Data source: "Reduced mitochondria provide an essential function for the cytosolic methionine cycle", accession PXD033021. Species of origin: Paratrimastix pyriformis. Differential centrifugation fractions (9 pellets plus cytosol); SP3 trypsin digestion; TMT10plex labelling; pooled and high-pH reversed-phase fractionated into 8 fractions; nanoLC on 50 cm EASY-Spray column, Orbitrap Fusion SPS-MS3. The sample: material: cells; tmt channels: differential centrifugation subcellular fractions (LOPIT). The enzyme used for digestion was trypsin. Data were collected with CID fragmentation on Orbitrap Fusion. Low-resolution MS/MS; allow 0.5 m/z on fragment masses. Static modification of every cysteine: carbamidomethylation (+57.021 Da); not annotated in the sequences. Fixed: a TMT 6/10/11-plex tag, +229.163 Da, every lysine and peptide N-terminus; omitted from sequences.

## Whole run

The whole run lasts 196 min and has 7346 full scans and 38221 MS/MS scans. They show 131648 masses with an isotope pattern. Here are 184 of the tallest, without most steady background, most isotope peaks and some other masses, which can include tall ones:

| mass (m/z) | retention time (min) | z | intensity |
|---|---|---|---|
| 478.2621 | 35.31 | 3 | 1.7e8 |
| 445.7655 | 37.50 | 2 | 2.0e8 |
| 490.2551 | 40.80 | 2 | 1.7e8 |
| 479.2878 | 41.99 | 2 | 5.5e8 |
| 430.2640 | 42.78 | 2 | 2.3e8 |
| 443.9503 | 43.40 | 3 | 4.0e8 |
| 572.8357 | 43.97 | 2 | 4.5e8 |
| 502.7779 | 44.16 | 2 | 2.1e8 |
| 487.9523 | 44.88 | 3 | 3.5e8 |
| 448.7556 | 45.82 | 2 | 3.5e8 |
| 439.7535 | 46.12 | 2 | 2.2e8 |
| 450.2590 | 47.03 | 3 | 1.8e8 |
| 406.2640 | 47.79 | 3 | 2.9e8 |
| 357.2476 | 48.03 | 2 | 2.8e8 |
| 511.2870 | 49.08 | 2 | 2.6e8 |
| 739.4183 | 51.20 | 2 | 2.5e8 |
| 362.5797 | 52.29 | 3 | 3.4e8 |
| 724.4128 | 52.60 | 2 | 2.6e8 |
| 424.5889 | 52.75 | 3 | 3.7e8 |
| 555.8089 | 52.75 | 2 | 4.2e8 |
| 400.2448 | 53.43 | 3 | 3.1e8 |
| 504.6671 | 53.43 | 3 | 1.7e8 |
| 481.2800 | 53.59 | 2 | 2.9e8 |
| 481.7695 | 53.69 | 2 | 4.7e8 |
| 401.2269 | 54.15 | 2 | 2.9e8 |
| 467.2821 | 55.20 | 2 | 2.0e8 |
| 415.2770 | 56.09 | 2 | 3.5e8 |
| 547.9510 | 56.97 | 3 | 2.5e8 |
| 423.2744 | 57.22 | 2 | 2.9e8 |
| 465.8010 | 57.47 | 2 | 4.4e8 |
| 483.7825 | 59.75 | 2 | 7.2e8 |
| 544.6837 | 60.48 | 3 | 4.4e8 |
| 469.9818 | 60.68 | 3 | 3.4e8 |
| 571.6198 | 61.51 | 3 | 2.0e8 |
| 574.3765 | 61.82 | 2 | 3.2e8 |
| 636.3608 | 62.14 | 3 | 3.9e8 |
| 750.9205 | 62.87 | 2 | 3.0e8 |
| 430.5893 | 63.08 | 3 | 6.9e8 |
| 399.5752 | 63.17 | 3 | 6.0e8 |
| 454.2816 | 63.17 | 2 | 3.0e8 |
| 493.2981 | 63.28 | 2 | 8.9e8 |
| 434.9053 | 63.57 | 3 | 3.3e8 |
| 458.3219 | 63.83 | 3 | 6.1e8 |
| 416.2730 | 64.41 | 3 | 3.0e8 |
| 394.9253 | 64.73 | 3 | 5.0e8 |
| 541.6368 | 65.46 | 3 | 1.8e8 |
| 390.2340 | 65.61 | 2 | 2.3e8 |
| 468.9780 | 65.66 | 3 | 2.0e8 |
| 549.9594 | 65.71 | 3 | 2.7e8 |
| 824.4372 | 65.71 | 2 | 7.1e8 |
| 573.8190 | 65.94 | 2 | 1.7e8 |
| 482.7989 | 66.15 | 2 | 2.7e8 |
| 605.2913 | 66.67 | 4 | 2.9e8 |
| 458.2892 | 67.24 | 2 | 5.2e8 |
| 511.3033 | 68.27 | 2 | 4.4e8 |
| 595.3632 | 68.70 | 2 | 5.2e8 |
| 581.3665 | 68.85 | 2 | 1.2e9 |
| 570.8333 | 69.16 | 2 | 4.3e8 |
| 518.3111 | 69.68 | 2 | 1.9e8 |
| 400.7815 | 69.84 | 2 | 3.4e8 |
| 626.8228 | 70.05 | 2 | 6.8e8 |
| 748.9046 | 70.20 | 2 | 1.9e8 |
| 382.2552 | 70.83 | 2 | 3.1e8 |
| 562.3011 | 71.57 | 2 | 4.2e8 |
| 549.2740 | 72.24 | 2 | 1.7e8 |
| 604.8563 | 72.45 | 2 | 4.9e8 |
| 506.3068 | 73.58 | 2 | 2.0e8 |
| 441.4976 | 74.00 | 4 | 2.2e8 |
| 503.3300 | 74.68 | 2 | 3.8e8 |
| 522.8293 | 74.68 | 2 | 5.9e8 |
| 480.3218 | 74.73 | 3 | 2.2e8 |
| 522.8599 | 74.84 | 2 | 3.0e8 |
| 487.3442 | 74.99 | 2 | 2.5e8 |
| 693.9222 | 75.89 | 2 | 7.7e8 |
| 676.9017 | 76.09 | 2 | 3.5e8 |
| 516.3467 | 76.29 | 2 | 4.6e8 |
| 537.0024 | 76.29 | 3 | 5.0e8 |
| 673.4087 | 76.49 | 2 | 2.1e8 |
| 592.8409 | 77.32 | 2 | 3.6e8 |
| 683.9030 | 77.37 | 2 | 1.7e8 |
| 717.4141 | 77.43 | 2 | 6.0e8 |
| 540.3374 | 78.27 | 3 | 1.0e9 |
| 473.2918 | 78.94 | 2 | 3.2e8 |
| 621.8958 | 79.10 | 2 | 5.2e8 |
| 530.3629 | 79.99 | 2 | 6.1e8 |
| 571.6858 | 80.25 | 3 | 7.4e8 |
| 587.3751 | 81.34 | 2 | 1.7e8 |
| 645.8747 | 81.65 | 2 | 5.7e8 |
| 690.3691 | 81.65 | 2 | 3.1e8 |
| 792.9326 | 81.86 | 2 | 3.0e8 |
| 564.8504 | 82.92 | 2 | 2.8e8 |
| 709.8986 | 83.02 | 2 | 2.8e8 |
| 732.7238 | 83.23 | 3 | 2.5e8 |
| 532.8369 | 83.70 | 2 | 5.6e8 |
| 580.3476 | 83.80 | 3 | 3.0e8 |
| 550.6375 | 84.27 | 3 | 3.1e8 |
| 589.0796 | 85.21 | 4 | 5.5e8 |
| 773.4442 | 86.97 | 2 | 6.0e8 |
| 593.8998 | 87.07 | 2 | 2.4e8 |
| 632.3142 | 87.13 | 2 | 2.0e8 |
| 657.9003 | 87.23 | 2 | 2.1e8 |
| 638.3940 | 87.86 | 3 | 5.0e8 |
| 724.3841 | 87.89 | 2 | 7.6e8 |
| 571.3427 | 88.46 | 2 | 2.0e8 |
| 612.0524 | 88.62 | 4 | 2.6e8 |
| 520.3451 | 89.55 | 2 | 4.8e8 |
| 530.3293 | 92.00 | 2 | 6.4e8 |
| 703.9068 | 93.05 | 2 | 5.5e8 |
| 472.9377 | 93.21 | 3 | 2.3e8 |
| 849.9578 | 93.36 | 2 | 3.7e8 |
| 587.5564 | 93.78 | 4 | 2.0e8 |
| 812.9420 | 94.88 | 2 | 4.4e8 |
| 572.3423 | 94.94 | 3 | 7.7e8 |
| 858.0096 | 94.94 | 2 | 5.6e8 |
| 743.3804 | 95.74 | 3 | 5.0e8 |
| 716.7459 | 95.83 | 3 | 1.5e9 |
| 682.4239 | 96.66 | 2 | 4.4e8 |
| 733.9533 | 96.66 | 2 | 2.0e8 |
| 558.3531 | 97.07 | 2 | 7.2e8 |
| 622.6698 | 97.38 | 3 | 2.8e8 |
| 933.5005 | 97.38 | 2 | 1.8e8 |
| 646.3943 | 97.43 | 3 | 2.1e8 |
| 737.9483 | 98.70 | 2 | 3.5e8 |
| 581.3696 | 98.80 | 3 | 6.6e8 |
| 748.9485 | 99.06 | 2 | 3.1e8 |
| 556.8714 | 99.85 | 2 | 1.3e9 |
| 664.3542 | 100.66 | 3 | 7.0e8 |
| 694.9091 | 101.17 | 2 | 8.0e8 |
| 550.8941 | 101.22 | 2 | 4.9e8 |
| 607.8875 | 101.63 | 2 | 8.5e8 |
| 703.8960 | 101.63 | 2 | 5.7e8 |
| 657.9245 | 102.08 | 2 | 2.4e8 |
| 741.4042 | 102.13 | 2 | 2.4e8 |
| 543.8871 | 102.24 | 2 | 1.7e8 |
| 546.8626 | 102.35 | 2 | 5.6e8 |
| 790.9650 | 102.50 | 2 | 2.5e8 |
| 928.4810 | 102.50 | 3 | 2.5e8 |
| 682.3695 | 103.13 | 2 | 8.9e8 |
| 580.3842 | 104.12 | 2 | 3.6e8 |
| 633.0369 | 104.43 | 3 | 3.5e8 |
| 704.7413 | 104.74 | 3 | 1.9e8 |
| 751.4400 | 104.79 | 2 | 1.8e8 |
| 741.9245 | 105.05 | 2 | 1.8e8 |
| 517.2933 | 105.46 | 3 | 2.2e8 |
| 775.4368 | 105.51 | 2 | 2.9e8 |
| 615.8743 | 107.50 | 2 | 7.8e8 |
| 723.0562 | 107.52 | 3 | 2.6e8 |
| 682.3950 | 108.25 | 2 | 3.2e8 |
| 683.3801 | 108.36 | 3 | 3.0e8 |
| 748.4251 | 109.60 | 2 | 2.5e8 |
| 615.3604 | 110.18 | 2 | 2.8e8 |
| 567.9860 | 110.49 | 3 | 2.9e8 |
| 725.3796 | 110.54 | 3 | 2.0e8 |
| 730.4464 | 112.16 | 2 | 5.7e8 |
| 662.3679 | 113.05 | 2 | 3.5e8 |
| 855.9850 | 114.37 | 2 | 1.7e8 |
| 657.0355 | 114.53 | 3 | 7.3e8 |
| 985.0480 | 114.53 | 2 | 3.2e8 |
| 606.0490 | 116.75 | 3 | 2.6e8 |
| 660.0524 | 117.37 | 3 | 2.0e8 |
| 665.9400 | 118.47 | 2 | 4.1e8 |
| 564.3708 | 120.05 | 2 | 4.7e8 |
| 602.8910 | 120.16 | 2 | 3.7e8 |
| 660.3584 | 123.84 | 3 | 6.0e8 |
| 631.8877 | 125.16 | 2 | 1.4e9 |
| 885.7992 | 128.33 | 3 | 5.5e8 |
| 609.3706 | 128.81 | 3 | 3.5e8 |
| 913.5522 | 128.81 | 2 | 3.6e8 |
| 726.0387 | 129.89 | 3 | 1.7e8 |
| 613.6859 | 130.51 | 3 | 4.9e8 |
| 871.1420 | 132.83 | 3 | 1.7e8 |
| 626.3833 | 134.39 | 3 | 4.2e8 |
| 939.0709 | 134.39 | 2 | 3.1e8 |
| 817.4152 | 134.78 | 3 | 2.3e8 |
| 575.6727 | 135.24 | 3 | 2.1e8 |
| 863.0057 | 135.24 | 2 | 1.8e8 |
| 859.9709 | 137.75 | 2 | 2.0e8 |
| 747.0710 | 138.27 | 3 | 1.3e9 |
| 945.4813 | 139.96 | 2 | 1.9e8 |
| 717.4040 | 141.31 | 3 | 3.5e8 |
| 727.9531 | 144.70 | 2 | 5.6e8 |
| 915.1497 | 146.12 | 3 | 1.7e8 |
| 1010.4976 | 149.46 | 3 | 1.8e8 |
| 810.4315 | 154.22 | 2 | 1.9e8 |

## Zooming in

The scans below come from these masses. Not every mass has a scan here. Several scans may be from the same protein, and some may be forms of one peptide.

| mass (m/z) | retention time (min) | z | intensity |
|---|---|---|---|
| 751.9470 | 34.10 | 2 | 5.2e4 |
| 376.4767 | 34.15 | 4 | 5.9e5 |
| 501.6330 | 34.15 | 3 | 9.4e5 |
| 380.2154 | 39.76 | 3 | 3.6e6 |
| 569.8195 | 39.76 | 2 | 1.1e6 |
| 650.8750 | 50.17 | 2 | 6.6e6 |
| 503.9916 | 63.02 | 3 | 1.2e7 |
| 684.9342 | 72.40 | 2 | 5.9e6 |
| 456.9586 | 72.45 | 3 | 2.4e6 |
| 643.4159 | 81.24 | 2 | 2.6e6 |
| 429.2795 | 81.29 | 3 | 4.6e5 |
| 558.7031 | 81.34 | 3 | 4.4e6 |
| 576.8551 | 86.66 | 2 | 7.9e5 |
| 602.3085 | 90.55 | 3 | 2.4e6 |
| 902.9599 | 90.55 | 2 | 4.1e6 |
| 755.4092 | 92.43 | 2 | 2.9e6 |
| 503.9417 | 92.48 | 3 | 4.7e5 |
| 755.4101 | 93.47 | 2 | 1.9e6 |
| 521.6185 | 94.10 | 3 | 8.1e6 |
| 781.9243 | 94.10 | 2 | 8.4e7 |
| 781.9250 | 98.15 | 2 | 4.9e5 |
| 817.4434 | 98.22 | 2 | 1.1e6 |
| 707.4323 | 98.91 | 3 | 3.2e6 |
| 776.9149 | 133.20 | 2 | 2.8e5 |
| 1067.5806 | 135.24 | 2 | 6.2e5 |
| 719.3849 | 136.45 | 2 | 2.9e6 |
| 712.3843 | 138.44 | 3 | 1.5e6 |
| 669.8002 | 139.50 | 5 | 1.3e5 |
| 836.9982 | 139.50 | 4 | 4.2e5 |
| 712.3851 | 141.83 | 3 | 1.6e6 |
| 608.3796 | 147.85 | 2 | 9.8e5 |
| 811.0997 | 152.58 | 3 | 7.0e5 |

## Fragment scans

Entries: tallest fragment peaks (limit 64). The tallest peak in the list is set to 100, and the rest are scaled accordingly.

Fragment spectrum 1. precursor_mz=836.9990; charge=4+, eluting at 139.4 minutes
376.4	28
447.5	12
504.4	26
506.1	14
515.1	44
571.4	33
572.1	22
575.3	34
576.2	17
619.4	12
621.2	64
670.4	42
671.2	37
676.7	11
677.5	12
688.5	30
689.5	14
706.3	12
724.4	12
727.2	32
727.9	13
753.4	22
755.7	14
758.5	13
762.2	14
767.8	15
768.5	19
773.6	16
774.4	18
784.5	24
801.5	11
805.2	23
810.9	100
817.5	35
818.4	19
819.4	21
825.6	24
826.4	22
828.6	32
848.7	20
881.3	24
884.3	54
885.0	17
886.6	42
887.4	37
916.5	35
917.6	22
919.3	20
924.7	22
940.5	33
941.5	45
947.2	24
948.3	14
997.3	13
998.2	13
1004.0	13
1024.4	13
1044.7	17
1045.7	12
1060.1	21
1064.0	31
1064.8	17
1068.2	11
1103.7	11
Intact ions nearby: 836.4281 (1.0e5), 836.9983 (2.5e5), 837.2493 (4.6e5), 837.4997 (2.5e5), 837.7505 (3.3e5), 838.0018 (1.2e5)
Ions assigned: y1 376.4, y2 504.4, y3 575.3, y4 688.5, y5 817.5, y6 916.5, y7 1044.7, y13++ 825.6, y15++ 947.2, y16++ 1004.0, b5++ 515.1, b6++ 571.4, b7++ 621.2, b9++ 727.2, b11++ 848.7, b12++ 884.3, b13++ 940.5, b14++ 997.3, b20+++ 886.6, b3-NH3 801.5, y4-H2O or b8++ 670.4, y20+++ or b18+++ 810.9, y4 M+1 689.5, y5 M+1 818.4, y6 M+1 917.6, y7 M+1 1045.7
Top hit: ACKPLIVVINEALLGNHQVELAQK 0.99
Source protein: UDP-N-acetylglucosamine transferase subunit ALG13 (PAPYR_1923, A0ABQ8UWP5)

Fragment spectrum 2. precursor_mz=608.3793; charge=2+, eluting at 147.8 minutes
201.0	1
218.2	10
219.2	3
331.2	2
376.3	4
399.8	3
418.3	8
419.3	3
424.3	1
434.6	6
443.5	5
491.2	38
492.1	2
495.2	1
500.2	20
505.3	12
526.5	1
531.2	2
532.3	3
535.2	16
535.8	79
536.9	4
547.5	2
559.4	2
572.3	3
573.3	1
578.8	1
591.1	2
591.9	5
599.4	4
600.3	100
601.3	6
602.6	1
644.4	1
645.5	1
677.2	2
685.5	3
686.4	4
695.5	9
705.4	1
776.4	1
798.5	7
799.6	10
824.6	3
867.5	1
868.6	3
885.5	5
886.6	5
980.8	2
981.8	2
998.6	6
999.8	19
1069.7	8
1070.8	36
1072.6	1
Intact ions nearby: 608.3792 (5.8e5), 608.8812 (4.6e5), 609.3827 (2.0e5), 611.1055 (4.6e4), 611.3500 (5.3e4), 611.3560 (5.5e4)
Ions assigned: y2 218.2, y4 418.3, y5 531.2, b4 572.3, b5 685.5, b6 798.5, b7 885.5, b8 998.6, b9 1069.7, b7-NH3 868.6, b8-H2O 980.8, p-H2O++ 599.4, p-NH3++ 600.3, y4 M+1 419.3, b4 M+1 573.3
Top hit: GTALLLSLAQ 0.99
Source protein: Dynein-1-beta heavy chain (PAPYR_7517, A0ABQ8UCW4)

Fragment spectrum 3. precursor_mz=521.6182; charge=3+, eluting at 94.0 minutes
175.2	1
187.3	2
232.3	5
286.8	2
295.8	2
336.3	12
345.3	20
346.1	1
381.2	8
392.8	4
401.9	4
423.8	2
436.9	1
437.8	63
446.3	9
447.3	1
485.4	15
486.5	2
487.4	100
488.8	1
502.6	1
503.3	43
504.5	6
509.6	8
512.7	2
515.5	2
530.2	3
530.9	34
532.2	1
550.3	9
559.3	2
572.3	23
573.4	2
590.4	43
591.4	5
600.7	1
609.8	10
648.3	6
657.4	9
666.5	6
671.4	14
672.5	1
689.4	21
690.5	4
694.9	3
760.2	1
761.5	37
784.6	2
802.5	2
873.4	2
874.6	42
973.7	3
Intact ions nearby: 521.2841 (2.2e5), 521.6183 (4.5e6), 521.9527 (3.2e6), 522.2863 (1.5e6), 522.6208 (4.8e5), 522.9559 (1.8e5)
Ions assigned: y2 232.3, y3 345.3, y4 446.3, y5 503.3, y6 590.4, y7 689.4, y8 802.5, y8++ 401.9, b3 648.3, b4 761.5, b4++ 381.2, b5 874.6, b5++ 437.8, b6 973.7, b6++ 487.4, b7++ 530.9, b8++ 559.3, b9++ 609.8, b10++ 666.5, b11++ 694.9, y5-H2O 485.4, y6-H2O 572.3, y6-H2O++ 286.8, y7-H2O 671.4, y7-H2O++ 336.3, y8-H2O++ 392.8, b8-H2O++ 550.3, b10-H2O++ 657.4, y4 M+1 447.3, y5-H2O M+1 486.5, y5 M+1 504.5, y6-H2O M+1 573.4, y6 M+1 591.4, y7-H2O M+1 672.5, y7 M+1 690.5
Top hit: CEELIVSGTIGR 0.99
Source protein: 60S ribosomal protein L13a (PAPYR_5686, A0ABQ8UI61)

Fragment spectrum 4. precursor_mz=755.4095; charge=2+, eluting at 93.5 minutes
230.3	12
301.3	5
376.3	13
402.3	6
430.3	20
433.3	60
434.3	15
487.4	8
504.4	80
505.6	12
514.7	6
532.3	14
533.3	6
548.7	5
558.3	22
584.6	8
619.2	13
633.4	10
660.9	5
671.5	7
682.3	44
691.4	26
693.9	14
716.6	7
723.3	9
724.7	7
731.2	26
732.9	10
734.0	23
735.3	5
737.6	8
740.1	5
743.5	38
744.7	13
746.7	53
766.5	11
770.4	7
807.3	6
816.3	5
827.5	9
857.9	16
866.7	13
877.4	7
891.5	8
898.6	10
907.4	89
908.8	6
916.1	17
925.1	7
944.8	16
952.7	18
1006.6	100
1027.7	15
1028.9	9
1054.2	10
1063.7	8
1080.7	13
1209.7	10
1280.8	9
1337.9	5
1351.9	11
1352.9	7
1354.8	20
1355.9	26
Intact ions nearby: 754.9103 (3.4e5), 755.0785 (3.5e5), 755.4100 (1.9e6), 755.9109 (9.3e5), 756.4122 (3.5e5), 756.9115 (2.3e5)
Ions assigned: y2 504.4, y3 619.2, y4 766.5, y5 952.7, y6 1080.7, y7 1209.7, b1 301.3, b2 430.3, b3 558.3, b5 891.5, b6 1006.6, b7++ 682.3, y2-NH3 487.4, y6-NH3 1063.7, a2 402.3, a4 716.6, p-H2O++ 746.7
Top hit: AQ[Deamidated]QWFDKQ 0.99
Source protein: 60S ribosomal protein L13a (PAPYR_5686, A0ABQ8UI61)

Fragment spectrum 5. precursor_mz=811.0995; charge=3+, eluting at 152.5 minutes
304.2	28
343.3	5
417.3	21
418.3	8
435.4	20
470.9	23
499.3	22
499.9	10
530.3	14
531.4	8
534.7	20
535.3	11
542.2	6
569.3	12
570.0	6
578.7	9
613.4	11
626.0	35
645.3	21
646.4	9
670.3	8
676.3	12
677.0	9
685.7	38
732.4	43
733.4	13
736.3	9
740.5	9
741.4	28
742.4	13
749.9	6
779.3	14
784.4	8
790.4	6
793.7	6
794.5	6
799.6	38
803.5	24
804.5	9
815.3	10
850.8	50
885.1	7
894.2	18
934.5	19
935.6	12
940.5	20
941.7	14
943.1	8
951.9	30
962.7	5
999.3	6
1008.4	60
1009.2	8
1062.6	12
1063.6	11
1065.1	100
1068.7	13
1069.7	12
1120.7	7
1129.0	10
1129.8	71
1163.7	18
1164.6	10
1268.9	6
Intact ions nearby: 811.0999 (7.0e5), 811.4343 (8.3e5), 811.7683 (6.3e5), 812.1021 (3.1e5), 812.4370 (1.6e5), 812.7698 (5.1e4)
Ions assigned: y2 304.2, y3 417.3, y4 530.3, y5 645.3, y6 732.4, y7 803.5, y8 934.5, y9 1062.6, y10 1163.7, b1 343.3, b4 542.2, b5 613.4, b6 670.3, b7 741.4, b9++ 435.4, b10 940.5, b10++ 470.9, b12 1068.7, b12++ 534.7, b14 1268.9, b15++ 685.7, b18++ 850.8, b19++ 894.2, b20++ 951.9, b21++ 1008.4, b22++ 1065.1, b23++ 1129.0, b8-H2O 794.5, b13-H2O++ 569.3, b14-H2O++ 626.0, b15-H2O++ 676.3, b16-H2O++ 740.5, b19-H2O++ 885.1, a8 784.4, y3 M+1 418.3, y5 M+1 646.4, y6 M+1 733.4, b7 M+1 742.4, y7 M+1 804.5, y8 M+1 935.6, b10 M+1 941.7, y10 M+1 1164.6
Top hit: LGAAAGAAGAGASLTQMASDLLER 0.99
Source protein: Dynein-1-beta heavy chain (PAPYR_7517, A0ABQ8UCW4)

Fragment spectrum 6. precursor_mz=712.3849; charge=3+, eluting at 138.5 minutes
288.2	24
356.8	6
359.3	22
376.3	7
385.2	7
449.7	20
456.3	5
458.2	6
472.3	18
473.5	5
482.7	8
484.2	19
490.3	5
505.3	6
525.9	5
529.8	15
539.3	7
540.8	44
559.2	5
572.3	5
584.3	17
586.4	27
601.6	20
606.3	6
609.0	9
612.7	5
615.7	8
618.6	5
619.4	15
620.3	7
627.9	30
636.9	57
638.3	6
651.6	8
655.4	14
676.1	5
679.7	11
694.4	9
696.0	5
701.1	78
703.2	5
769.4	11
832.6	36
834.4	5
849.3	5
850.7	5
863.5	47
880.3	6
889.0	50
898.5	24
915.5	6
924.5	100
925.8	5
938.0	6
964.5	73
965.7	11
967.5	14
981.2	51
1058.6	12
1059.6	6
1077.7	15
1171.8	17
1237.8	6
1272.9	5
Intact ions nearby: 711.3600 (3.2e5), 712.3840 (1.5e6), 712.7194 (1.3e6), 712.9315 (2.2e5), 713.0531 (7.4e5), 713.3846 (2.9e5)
Ions assigned: y2 288.2, y3 359.3, y4 472.3, y5 601.6, y7 863.5, y8 964.5, y8++ 482.7, y9 1077.7, y9++ 539.3, y10++ 619.4, b2 456.3, b4 655.4, b6 769.4, b7 898.5, b8 1058.6, b8++ 529.8, b9 1171.8, b9++ 586.4, b10++ 636.9, b13++ 832.6, b14++ 889.0, b15++ 924.5, b16++ 981.2, b10-H2O++ 627.9, b15-H2O++ 915.5, b3 or y5-NH3 584.3, y4 M+1 473.5, y8 M+1 965.7
Top hit: IIQAGGECITFDQ[Deamidated]LALR 0.99
Source protein: 60S ribosomal protein L18-2 (PAPYR_6502, A0ABQ8UIS3)

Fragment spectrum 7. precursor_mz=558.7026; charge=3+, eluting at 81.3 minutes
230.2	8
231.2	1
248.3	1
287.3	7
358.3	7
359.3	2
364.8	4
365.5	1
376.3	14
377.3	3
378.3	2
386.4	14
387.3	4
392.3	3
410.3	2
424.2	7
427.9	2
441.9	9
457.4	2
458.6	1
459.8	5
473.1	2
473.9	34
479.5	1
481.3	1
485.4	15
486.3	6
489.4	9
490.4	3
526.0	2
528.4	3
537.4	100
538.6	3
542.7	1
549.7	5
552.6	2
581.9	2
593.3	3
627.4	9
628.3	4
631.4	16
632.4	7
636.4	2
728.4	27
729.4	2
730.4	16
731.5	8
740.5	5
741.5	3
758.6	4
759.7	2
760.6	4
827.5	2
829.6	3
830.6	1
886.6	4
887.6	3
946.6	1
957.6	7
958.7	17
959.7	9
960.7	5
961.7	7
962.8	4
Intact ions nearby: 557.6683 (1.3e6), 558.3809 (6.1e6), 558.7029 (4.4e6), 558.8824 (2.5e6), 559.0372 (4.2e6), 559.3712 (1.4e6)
Ions assigned: y1 376.3, y2 489.4, y4 631.4, y5 728.4, y5++ 364.8, b4++ 473.9, y1-H2O 358.3, b3-H2O 829.6, y1 M+1 377.3, y2 M+1 490.4, y4 M+1 632.4, y5 M+1 729.4, b3-H2O M+1 830.6
Top hit: KM[Oxidation]IVPAALK 0.90
Source protein: 60S ribosomal protein L13a (PAPYR_5686, A0ABQ8UI61)

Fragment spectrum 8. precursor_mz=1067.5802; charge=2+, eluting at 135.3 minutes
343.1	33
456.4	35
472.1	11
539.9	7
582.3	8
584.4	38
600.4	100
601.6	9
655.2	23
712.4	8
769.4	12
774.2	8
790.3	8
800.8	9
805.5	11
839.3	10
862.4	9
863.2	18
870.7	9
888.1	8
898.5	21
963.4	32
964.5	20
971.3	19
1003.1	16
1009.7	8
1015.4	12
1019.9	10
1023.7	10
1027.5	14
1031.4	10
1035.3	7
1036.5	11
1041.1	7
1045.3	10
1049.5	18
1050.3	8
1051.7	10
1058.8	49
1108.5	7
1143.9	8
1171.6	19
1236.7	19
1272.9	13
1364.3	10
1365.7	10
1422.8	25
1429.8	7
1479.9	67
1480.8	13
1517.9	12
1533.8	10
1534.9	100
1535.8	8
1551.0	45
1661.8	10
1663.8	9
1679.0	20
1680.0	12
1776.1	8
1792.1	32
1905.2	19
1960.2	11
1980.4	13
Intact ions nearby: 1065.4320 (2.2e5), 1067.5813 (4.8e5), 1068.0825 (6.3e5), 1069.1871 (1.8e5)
Against scan 6, the neutral mass is about 0.99 Da lighter. The peaks in common include scan 6's b2, b6, b7 and b9.
Ions assigned: y5 600.4, y7 862.4, y8 963.4, y10 1236.7, y11 1365.7, y12 1422.8, y13 1479.9, y14 1551.0, y15 1679.0, y16 1792.1, b1 343.1, b2 456.4, b3 584.4, b5 712.4, b6 769.4, b7 898.5, b9 1171.6, b10 1272.9, b12 1534.9, b14 1776.1, b16 1960.2, y5-H2O 582.3, y14-NH3 1533.8, y15-NH3 1661.8, b12-NH3 1517.9, a7 870.7, p-H2O++ 1058.8, y8 M+1 964.5, y13 M+1 1480.8, b12 M+1 1535.8, y15 M+1 1680.0
Top hit: IIQAGGECITFDQLALR 0.99
Source protein: 60S ribosomal protein L18-2 (PAPYR_6502, A0ABQ8UIS3)

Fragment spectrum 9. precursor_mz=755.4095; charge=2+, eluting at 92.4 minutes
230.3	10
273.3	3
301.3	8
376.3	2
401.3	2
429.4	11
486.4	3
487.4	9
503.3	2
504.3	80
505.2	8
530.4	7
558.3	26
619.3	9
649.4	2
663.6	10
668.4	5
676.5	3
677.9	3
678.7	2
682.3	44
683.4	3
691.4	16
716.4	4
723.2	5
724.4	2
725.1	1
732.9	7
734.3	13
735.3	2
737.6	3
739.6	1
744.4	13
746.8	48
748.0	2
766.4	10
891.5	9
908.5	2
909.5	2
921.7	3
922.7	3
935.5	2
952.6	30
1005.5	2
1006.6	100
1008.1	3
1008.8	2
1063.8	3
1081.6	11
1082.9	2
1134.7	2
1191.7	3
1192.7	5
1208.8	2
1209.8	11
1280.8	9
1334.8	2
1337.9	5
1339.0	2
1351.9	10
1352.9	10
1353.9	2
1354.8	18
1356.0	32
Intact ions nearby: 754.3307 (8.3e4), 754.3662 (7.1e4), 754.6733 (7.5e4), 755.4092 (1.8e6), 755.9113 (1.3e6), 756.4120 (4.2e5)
Same precursor as scan 4. A modification may sit on another residue here, which would move the fragments between the two sites. The peaks in common include scan 4's b5, b6, b7++, y2, y3, y4, y5 and y7.
Ions assigned: y2 504.3, y3 619.3, y4 766.4, y5 952.6, y6 1081.6, y7 1209.8, b1 301.3, b2 429.4, b3 558.3, b4 744.4, b5 891.5, b6 1006.6, b7++ 682.3, y2-H2O 486.4, y2-NH3 487.4, y5-NH3 935.5, y7-H2O 1191.7, y7-NH3 1192.7, a1 273.3, a2 401.3, a3 530.4, a4 716.4, p-H2O++ 746.8, y2 M+1 505.2
Top hit: AQQ[Deamidated]WFDKQ 0.99
Source protein: 60S ribosomal protein L13a (PAPYR_5686, A0ABQ8UI61)

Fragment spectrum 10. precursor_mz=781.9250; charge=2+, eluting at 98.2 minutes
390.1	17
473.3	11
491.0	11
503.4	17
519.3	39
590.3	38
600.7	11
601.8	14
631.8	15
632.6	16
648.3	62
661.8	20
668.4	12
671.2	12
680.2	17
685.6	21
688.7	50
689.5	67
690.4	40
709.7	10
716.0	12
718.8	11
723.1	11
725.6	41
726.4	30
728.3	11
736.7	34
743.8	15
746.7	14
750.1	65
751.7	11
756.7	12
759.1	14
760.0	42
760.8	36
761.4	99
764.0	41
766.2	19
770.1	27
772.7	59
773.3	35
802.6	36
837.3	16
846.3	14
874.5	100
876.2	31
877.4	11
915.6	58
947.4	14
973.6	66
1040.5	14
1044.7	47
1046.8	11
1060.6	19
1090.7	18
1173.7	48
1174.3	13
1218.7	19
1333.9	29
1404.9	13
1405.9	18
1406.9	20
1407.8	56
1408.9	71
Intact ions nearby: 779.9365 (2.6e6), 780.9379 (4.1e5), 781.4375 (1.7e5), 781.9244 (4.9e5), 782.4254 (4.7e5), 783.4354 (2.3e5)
The same neutral mass as scan 3, at another charge, but 4 min later. Shared peaks include that scan's b3, b4, b5, b6, y5, y6, y7 and y8.
Ions assigned: y5 503.4, y6 590.3, y7 689.5, y8 802.6, y9 915.6, y10 1044.7, y11 1173.7, b1 390.1, b2 519.3, b3 648.3, b4 761.4, b5 874.5, b6 973.6, b7 1060.6, b9 1218.7, p-H2O++ 772.7
Top hit: CEELIVSGTIGR 0.99
Source protein: 60S ribosomal protein L13a (PAPYR_5686, A0ABQ8UI61)

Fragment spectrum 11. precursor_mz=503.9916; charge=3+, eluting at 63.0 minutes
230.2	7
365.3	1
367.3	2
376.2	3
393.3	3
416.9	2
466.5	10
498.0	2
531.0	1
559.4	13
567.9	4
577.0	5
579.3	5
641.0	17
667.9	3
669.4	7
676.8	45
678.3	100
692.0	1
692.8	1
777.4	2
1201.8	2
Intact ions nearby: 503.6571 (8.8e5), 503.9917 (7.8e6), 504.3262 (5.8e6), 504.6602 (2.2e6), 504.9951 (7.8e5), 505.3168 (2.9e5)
Ions assigned: y1 376.2, y2++ 367.3, y3++ 416.9, y4++ 466.5, b1 393.3, b3 579.3, b4 678.3, b5 777.4, b6++ 567.9
Top hit: YGEVVKK 0.99
Source protein: 60S ribosomal protein L13a (PAPYR_5686, A0ABQ8UI61)

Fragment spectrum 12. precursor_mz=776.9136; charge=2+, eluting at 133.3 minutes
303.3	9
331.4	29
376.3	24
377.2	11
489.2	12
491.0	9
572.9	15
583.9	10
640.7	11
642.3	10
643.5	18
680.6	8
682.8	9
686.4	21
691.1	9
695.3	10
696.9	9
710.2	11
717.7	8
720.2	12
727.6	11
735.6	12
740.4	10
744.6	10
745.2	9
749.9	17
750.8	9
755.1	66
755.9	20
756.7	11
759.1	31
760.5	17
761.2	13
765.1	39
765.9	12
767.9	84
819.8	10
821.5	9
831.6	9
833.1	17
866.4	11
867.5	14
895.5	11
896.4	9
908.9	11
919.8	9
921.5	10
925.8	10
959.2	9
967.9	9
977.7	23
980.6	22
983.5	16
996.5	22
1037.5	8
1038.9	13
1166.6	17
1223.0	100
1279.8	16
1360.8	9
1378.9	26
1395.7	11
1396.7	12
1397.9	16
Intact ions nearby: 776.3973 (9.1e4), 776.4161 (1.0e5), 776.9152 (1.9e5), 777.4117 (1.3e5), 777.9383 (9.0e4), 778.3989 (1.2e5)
Ions assigned: y7 867.5, y8 996.5, y10 1223.0, b1 331.4, b4 686.4, b6 980.6, b7 1037.5, b8 1166.6, b9 1279.8, b10 1378.9, b10-H2O 1360.8, a1 303.3, p-H2O++ 767.9
Top hit: TPEEFFGELVR 0.99
Source protein: Uncharacterized protein (PAPYR_1003, A0ABQ8UYA3)

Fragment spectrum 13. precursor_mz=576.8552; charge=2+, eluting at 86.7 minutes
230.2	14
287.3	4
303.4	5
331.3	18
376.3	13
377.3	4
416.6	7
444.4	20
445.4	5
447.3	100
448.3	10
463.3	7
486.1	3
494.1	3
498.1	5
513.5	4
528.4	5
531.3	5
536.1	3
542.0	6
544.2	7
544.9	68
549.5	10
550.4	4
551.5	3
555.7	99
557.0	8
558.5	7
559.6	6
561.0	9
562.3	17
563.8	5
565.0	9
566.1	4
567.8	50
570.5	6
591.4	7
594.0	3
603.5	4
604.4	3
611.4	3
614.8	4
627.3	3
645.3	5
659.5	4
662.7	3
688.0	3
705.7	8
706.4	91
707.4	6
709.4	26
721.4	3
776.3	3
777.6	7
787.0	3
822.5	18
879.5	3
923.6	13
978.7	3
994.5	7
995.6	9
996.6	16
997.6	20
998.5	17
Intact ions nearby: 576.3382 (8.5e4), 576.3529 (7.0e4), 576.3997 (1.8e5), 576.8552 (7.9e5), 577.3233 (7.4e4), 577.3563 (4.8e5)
Ions assigned: no ion series assigned
Top hit: none found

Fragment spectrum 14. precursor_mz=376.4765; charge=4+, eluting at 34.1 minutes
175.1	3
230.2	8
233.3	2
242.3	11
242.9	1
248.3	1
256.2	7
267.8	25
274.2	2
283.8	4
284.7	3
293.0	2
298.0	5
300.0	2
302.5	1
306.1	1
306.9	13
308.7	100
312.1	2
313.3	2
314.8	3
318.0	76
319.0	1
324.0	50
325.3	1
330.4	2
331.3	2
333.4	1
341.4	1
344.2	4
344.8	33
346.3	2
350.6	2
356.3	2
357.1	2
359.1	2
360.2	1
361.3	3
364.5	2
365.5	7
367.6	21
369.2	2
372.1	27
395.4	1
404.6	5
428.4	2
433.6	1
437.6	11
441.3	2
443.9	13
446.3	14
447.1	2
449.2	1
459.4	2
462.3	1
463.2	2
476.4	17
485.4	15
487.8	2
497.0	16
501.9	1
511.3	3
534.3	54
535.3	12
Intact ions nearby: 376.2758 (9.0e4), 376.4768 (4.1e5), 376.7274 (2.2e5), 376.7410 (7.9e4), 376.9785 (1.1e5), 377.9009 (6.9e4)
Ions assigned: y1 175.1, y2 274.2, y4 534.3, y4++ 267.8, y5++ 446.3, y6++ 497.0, b3 511.3, b4++ 306.9, b5++ 485.4, b5+++ 324.0, b8+++ 443.9, b5-H2O++ 476.4, a2 346.3, p-H2O++++ 372.1, y4 M+1 535.3
Top hit: GSHTKPYVR 0.95
Source protein: 60S ribosomal protein L18-2 (PAPYR_6502, A0ABQ8UIS3)

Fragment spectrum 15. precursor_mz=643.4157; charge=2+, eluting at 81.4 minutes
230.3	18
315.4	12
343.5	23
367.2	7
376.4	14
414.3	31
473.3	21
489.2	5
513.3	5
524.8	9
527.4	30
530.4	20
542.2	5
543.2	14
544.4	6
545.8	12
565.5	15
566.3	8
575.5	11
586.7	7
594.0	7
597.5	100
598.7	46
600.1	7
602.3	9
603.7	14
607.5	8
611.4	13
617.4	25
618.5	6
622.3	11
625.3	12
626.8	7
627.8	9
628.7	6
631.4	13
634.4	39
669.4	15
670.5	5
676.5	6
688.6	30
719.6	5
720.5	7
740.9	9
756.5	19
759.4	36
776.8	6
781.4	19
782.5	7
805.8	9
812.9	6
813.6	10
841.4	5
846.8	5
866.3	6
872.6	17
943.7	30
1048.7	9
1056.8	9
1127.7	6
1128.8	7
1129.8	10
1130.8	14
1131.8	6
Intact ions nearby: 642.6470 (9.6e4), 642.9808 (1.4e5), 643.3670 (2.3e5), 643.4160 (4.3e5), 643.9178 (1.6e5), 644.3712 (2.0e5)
Ions assigned: y1 376.4, y2 473.3, y3 530.4, y4 617.4, y5 688.6, y6 759.4, y7 872.6, y8 943.7, b2 414.3, b3 527.4, b5 669.4, b6 756.5, b7 813.6, y3-NH3 513.3, a1 315.4, p-H2O++ 634.4, y4 M+1 618.5
Top hit: IAIAASGPK 0.99
Source protein: Ankyrin repeat protein (PAPYR_1403, A0ABQ8UXB8)

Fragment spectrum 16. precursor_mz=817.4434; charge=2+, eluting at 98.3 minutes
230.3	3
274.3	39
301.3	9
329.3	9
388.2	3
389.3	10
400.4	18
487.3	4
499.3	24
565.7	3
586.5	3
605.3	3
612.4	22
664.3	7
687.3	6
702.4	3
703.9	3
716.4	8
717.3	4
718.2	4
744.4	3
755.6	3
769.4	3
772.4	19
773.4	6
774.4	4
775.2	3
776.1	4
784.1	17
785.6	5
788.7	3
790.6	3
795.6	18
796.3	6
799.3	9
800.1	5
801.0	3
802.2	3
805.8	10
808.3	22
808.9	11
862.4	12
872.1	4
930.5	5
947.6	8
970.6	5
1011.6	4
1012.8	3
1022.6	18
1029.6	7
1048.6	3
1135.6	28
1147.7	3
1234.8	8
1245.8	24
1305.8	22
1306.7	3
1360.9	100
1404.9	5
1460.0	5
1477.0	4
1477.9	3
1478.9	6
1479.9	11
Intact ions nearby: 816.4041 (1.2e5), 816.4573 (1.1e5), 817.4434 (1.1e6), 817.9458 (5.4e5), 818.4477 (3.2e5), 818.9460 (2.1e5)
Ions assigned: y2 274.3, y3 389.3, y5 605.3, y7 805.8, y8 862.4, y9 1022.6, y10 1135.6, y11 1234.8, y12 1305.8, b1 329.3, b2 400.4, b3 499.3, b4 612.4, b5 772.4, b7 930.5, b8 1029.6, b10 1245.8, b11 1360.9, b12 1460.0, y4-NH3 487.3, b8-H2O 1011.6, a1 301.3, p-H2O++ 808.3, b5 M+1 773.4, b8-H2O M+1 1012.8, y12 M+1 1306.7
Top hit: VAVLCGTVTDDVR 0.99
Source protein: 60S ribosomal protein L18-2 (PAPYR_6502, A0ABQ8UIS3)

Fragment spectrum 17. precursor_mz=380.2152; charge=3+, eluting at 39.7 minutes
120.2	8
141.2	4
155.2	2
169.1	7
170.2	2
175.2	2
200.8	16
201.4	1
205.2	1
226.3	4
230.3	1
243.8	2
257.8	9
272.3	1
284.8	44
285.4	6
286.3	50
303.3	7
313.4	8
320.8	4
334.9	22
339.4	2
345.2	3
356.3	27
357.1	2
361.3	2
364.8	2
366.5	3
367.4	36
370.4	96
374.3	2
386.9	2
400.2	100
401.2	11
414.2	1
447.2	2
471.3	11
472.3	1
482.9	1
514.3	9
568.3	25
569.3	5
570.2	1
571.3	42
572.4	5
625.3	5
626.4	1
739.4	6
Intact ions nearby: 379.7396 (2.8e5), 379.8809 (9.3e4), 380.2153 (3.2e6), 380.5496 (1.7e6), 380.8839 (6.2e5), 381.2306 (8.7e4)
Ions assigned: y1 175.2, y3 303.3, y4 400.2, y4++ 200.8, y5 471.3, y6 568.3, y6++ 284.8, y7 625.3, y7++ 313.4, y8++ 386.9, b2 514.3, b2++ 257.8, b3 571.3, b3++ 286.3, b4++ 334.9, b5 739.4, b5++ 370.4, imm. F 120.2, y4 M+1 401.2, y5 M+1 472.3, y6 M+1 569.3, b3 M+1 572.4, y7 M+1 626.4
Top hit: HFGPAPGAR 0.99
Source protein: 60S ribosomal protein L18-2 (PAPYR_6502, A0ABQ8UIS3)

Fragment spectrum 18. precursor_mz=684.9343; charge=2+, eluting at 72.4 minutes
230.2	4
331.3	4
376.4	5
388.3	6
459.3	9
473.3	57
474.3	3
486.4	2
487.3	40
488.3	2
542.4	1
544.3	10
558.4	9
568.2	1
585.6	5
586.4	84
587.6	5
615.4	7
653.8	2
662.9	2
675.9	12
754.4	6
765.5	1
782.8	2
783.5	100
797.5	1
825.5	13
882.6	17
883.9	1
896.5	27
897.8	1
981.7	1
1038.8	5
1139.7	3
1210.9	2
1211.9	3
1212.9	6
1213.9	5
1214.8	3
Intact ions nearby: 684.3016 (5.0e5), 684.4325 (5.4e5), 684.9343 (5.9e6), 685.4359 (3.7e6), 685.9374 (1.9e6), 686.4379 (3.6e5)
Ions assigned: y1 376.4, y2 473.3, y3 544.3, y4 615.4, y6 783.5, y7 882.6, y8 981.7, y9 1038.8, b1 331.3, b2 388.3, b3 487.3, b4 586.4, b6 754.4, b7 825.5, b8 896.5, a3 459.3, a4 558.4, p-H2O++ 675.9, y2 M+1 474.3, b3 M+1 488.3
Top hit: TGVVPAAAPK 0.99
Source protein: Ankyrin repeat protein (PAPYR_1403, A0ABQ8UXB8)

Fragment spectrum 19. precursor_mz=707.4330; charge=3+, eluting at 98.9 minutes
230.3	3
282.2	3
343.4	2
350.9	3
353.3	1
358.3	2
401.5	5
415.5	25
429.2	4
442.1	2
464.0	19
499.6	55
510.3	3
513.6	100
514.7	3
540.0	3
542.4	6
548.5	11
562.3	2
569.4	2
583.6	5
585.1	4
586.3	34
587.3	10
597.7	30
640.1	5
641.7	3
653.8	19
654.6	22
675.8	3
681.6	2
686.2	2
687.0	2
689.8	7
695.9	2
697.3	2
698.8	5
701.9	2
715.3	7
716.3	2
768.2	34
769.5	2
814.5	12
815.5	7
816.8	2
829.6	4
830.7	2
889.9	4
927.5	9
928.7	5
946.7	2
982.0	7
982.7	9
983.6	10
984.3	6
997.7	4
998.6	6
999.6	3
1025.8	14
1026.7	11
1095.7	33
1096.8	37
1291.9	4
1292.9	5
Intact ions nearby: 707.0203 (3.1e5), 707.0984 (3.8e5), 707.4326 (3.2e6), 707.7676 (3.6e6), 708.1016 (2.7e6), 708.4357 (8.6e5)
Ions assigned: y5 586.3, y6 715.3, y7 814.5, y8 927.5, y9 998.6, y9++ 499.6, y10 1095.7, y10++ 548.5, y14++ 889.9, b2++ 350.9, b3 829.6, b3++ 415.5, b4++ 464.0, b5 1025.8, b5++ 513.6, b7++ 597.7, b8++ 653.8, b10++ 768.2, y6-H2O 697.3, a5 997.7, y5 M+1 587.3, y6 M+1 716.3, y7 M+1 815.5, b3 M+1 830.7, y8 M+1 928.7, y9 M+1 999.6, b5 M+1 1026.7
Top hit: LKEPVPALVEPVNTR 0.99
Source protein: Dynein-1-beta heavy chain (PAPYR_7517, A0ABQ8UCW4)

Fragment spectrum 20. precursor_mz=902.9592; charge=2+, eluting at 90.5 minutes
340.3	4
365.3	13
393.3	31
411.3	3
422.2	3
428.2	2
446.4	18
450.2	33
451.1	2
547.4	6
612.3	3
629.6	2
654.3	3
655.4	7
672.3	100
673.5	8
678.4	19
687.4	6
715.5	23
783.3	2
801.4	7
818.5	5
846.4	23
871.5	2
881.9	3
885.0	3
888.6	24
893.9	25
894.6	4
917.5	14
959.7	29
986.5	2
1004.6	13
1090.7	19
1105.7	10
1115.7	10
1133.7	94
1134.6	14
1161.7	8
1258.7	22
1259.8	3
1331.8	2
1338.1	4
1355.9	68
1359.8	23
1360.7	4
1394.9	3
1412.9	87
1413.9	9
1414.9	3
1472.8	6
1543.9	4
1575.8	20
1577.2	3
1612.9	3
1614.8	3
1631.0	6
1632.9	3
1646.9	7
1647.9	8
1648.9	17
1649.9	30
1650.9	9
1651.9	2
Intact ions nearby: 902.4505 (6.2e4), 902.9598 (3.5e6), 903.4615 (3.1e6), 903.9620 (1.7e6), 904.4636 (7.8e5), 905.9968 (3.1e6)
Ions assigned: y4 446.4, y6 672.3, y7 801.4, y8 888.6, y9 959.7, y10 1090.7, y11 1161.7, y12 1258.7, y13 1355.9, y13++ 678.4, y14 1412.9, b1 393.3, b2 450.2, b3 547.4, b5 715.5, b6 846.4, b7 917.5, b8 1004.6, b9 1133.7, b11 1359.8, b12 1472.8, b13 1543.9, b14 1631.0, y4-H2O 428.2, y6-H2O 654.3, y6-NH3 655.4, y8-NH3 871.5, y14-H2O 1394.9, b8-H2O 986.5, b9-H2O 1115.7, b14-H2O 1612.9, a1 365.3, a5 687.4, a6 818.5, a9 1105.7, a11 1331.8, p-H2O++ 893.9, b2 M+1 451.1, y6 M+1 673.5, b9 M+1 1134.6, y12 M+1 1259.8, b11 M+1 1360.7, y14 M+1 1413.9
Top hit: YGPPAMASEPELASR 0.99
Source protein: Ankyrin repeat protein (PAPYR_1403, A0ABQ8UXB8)

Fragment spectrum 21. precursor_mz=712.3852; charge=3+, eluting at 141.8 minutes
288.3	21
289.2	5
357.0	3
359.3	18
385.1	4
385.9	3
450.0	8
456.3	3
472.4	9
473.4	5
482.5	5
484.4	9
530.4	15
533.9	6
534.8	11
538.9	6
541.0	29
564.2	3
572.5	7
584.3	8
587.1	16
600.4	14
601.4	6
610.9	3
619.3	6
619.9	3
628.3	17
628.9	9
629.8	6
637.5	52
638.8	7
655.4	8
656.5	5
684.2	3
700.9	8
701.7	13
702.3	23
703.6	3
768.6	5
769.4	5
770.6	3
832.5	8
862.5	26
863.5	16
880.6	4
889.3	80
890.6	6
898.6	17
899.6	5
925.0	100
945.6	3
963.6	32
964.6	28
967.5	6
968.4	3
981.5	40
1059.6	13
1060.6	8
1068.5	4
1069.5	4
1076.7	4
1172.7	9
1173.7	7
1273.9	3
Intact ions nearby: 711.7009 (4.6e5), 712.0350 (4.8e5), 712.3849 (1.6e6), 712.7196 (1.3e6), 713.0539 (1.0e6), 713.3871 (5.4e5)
The same precursor as scan 6, but 3 min later. A modification may sit on another residue here, which would move the fragments between the two sites. Shared peaks include that scan's b13++, b14++, b16++, y2, y3, y4, y8++ and y9++.
Ions assigned: y2 288.3, y3 359.3, y4 472.4, y5 600.4, y7 862.5, y8 963.6, y8++ 482.5, y9 1076.7, y9++ 538.9, b2 456.3, b4 656.5, b8 1059.6, b9 1172.7, b9++ 587.1, b10 1273.9, b10++ 637.5, b12++ 768.6, b13++ 832.5, b14++ 889.3, b16++ 981.5, y8-H2O 945.6, b10-H2O++ 628.3, y5 M+1 601.4, y7 M+1 863.5, b8 M+1 1060.6, b9 M+1 1173.7
Top hit: IIQ[Deamidated]AGGECITFDQLALR 0.50
Source protein: 60S ribosomal protein L18-2 (PAPYR_6502, A0ABQ8UIS3), if the peptide is right

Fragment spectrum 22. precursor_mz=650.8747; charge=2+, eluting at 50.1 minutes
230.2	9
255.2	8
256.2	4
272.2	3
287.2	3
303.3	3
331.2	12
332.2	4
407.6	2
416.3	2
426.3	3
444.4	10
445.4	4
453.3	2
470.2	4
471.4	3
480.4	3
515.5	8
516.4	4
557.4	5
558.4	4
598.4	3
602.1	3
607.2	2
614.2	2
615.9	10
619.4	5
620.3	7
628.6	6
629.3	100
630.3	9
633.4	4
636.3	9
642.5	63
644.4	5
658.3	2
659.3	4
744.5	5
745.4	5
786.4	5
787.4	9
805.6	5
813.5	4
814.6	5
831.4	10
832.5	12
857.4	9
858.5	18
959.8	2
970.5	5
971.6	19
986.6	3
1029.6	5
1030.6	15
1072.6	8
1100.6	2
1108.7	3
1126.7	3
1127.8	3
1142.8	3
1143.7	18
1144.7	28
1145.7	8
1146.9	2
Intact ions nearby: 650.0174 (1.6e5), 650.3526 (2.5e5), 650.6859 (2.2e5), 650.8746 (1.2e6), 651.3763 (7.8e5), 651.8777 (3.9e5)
Ions assigned: y2 272.2, y4 470.2, y5 557.4, y6 658.3, y7 786.4, y8 857.4, y9 970.5, b1 331.2, b2 444.4, b3 515.5, b5 744.5, b6 831.4, b8 1029.6, b9 1126.7, y2-NH3 255.2, y4-NH3 453.3, b2-H2O 426.3, b6-H2O 813.5, b9-H2O 1108.7, a1 303.3, a2 416.3, b2 M+1 445.4
Top hit: TIAQTSPTPR 0.99
Source protein: Membrane carrier 2 (PAPYR_3574, M4QUY4)

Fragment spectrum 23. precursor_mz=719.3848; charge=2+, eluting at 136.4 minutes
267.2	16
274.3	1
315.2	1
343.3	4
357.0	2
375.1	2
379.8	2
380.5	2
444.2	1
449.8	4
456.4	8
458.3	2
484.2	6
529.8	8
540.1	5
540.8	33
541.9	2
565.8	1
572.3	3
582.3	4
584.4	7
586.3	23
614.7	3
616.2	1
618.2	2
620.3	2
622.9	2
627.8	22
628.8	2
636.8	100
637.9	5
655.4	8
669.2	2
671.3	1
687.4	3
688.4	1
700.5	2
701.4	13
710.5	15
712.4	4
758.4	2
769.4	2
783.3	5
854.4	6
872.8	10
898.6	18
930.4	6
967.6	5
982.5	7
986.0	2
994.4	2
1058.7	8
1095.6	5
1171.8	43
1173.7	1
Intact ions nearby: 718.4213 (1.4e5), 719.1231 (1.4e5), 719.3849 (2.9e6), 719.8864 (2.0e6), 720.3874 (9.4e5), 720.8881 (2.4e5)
Relative to scan 8, this peptide measures about 696.39 Da lighter. Recurring here: scan 8's b1, b2, b3, b5, b6, b7 and b9. Moved by the same mass: scan 8's y8 to 267.2 (y2 here), y13 to 783.3 (y7 here), y14 to 854.4 (y8 here), y15 to 982.5 (y9 here), y16 to 1095.6 (y10 here).
Ions assigned: y2 267.2, y7 783.3, y8 854.4, y9 982.5, y10 1095.6, b1 343.3, b2 456.4, b3 584.4, b4 655.4, b5 712.4, b6 769.4, b7 898.6, b8 1058.7, b9 1171.8, a1 315.2, p-H2O++ 710.5
Top hit: IIQAGGECITF 0.99
Source protein: 60S ribosomal protein L18-2 (PAPYR_6502, A0ABQ8UIS3)

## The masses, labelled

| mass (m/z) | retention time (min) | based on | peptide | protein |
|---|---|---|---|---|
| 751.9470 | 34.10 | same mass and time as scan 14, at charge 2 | GSHTKPYVR | 60S ribosomal protein L18-2 (A0ABQ8UIS3) |
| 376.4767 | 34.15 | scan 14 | GSHTKPYVR | 60S ribosomal protein L18-2 (A0ABQ8UIS3) |
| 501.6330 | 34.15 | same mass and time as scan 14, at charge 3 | GSHTKPYVR | 60S ribosomal protein L18-2 (A0ABQ8UIS3) |
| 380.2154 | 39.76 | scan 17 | HFGPAPGAR | 60S ribosomal protein L18-2 (A0ABQ8UIS3) |
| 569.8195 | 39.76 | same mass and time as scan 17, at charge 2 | HFGPAPGAR | 60S ribosomal protein L18-2 (A0ABQ8UIS3) |
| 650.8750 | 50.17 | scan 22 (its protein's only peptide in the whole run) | TIAQTSPTPR | Membrane carrier 2 (M4QUY4) (rests on one peptide) |
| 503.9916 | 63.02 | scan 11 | YGEVVKK | 60S ribosomal protein L13a (A0ABQ8UI61) |
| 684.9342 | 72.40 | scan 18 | TGVVPAAAPK | Ankyrin repeat protein (A0ABQ8UXB8) |
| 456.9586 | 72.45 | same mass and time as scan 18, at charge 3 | TGVVPAAAPK | Ankyrin repeat protein (A0ABQ8UXB8) |
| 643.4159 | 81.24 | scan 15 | IAIAASGPK | Ankyrin repeat protein (A0ABQ8UXB8) |
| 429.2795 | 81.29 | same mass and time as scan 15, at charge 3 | IAIAASGPK | Ankyrin repeat protein (A0ABQ8UXB8) |
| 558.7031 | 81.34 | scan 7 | KM[Oxidation]IVPAALK | 60S ribosomal protein L13a (A0ABQ8UI61) |
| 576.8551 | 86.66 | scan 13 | unassigned | - |
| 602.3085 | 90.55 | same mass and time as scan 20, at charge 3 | YGPPAMASEPELASR | Ankyrin repeat protein (A0ABQ8UXB8) |
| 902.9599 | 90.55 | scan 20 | YGPPAMASEPELASR | Ankyrin repeat protein (A0ABQ8UXB8) |
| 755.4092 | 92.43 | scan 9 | AQQ[Deamidated]WFDKQ | 60S ribosomal protein L13a (A0ABQ8UI61) |
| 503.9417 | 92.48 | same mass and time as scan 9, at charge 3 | AQQ[Deamidated]WFDKQ | 60S ribosomal protein L13a (A0ABQ8UI61) |
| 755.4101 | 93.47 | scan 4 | AQ[Deamidated]QWFDKQ | 60S ribosomal protein L13a (A0ABQ8UI61) |
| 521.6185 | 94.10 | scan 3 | CEELIVSGTIGR | 60S ribosomal protein L13a (A0ABQ8UI61) |
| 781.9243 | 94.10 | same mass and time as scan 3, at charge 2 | CEELIVSGTIGR | 60S ribosomal protein L13a (A0ABQ8UI61) |
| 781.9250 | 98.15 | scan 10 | CEELIVSGTIGR | 60S ribosomal protein L13a (A0ABQ8UI61) |
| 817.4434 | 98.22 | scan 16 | VAVLCGTVTDDVR | 60S ribosomal protein L18-2 (A0ABQ8UIS3) |
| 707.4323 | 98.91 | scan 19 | LKEPVPALVEPVNTR | Dynein-1-beta heavy chain (A0ABQ8UCW4) |
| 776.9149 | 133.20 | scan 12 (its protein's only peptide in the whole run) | TPEEFFGELVR | Uncharacterized protein (A0ABQ8UYA3) (rests on one peptide) |
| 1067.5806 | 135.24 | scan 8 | IIQAGGECITFDQLALR | 60S ribosomal protein L18-2 (A0ABQ8UIS3) |
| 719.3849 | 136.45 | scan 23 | IIQAGGECITF | 60S ribosomal protein L18-2 (A0ABQ8UIS3) |
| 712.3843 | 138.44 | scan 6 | IIQAGGECITFDQ[Deamidated]LALR | 60S ribosomal protein L18-2 (A0ABQ8UIS3) |
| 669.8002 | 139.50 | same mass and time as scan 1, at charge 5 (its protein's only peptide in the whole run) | ACKPLIVVINEALLGNHQVELAQK | UDP-N-acetylglucosamine transferase subunit ALG13 (A0ABQ8UWP5) (rests on one peptide) |
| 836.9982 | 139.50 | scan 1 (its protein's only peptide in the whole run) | ACKPLIVVINEALLGNHQVELAQK | UDP-N-acetylglucosamine transferase subunit ALG13 (A0ABQ8UWP5) (rests on one peptide) |
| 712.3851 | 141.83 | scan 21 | IIQ[Deamidated]AGGECITFDQLALR (uncertain) | 60S ribosomal protein L18-2 (A0ABQ8UIS3), if the peptide is right |
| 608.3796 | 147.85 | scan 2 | GTALLLSLAQ | Dynein-1-beta heavy chain (A0ABQ8UCW4) |
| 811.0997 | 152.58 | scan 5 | LGAAAGAAGAGASLTQMASDLLER | Dynein-1-beta heavy chain (A0ABQ8UCW4) |

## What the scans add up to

- Scans 2, 5 and 19: 3 peptides of Dynein-1-beta heavy chain (PAPYR_7517, A0ABQ8UCW4). These scans cover residues 570-584, 751-774 and 1035-1044 of its 1044 residues.
- Scans 3, 4, 7, 9, 10 and 11: 4 peptides of 60S ribosomal protein L13a (PAPYR_5686, A0ABQ8UI61). These scans cover residues 54-65, 133-141, 165-171 and 180-187 of its 187 residues.
- Scans 6, 8, 14, 16, 17 and 23: 5 peptides of 60S ribosomal protein L18-2 (PAPYR_6502, A0ABQ8UIS3). These scans cover residues 155-167, 189-205 and 227-244 of its 304 residues. Scan 21 may belong here too.
- Scans 15, 18 and 20: 3 peptides of Ankyrin repeat protein (PAPYR_1403, A0ABQ8UXB8). These scans cover residues 427-441, 753-762 and 809-817 of its 852 residues.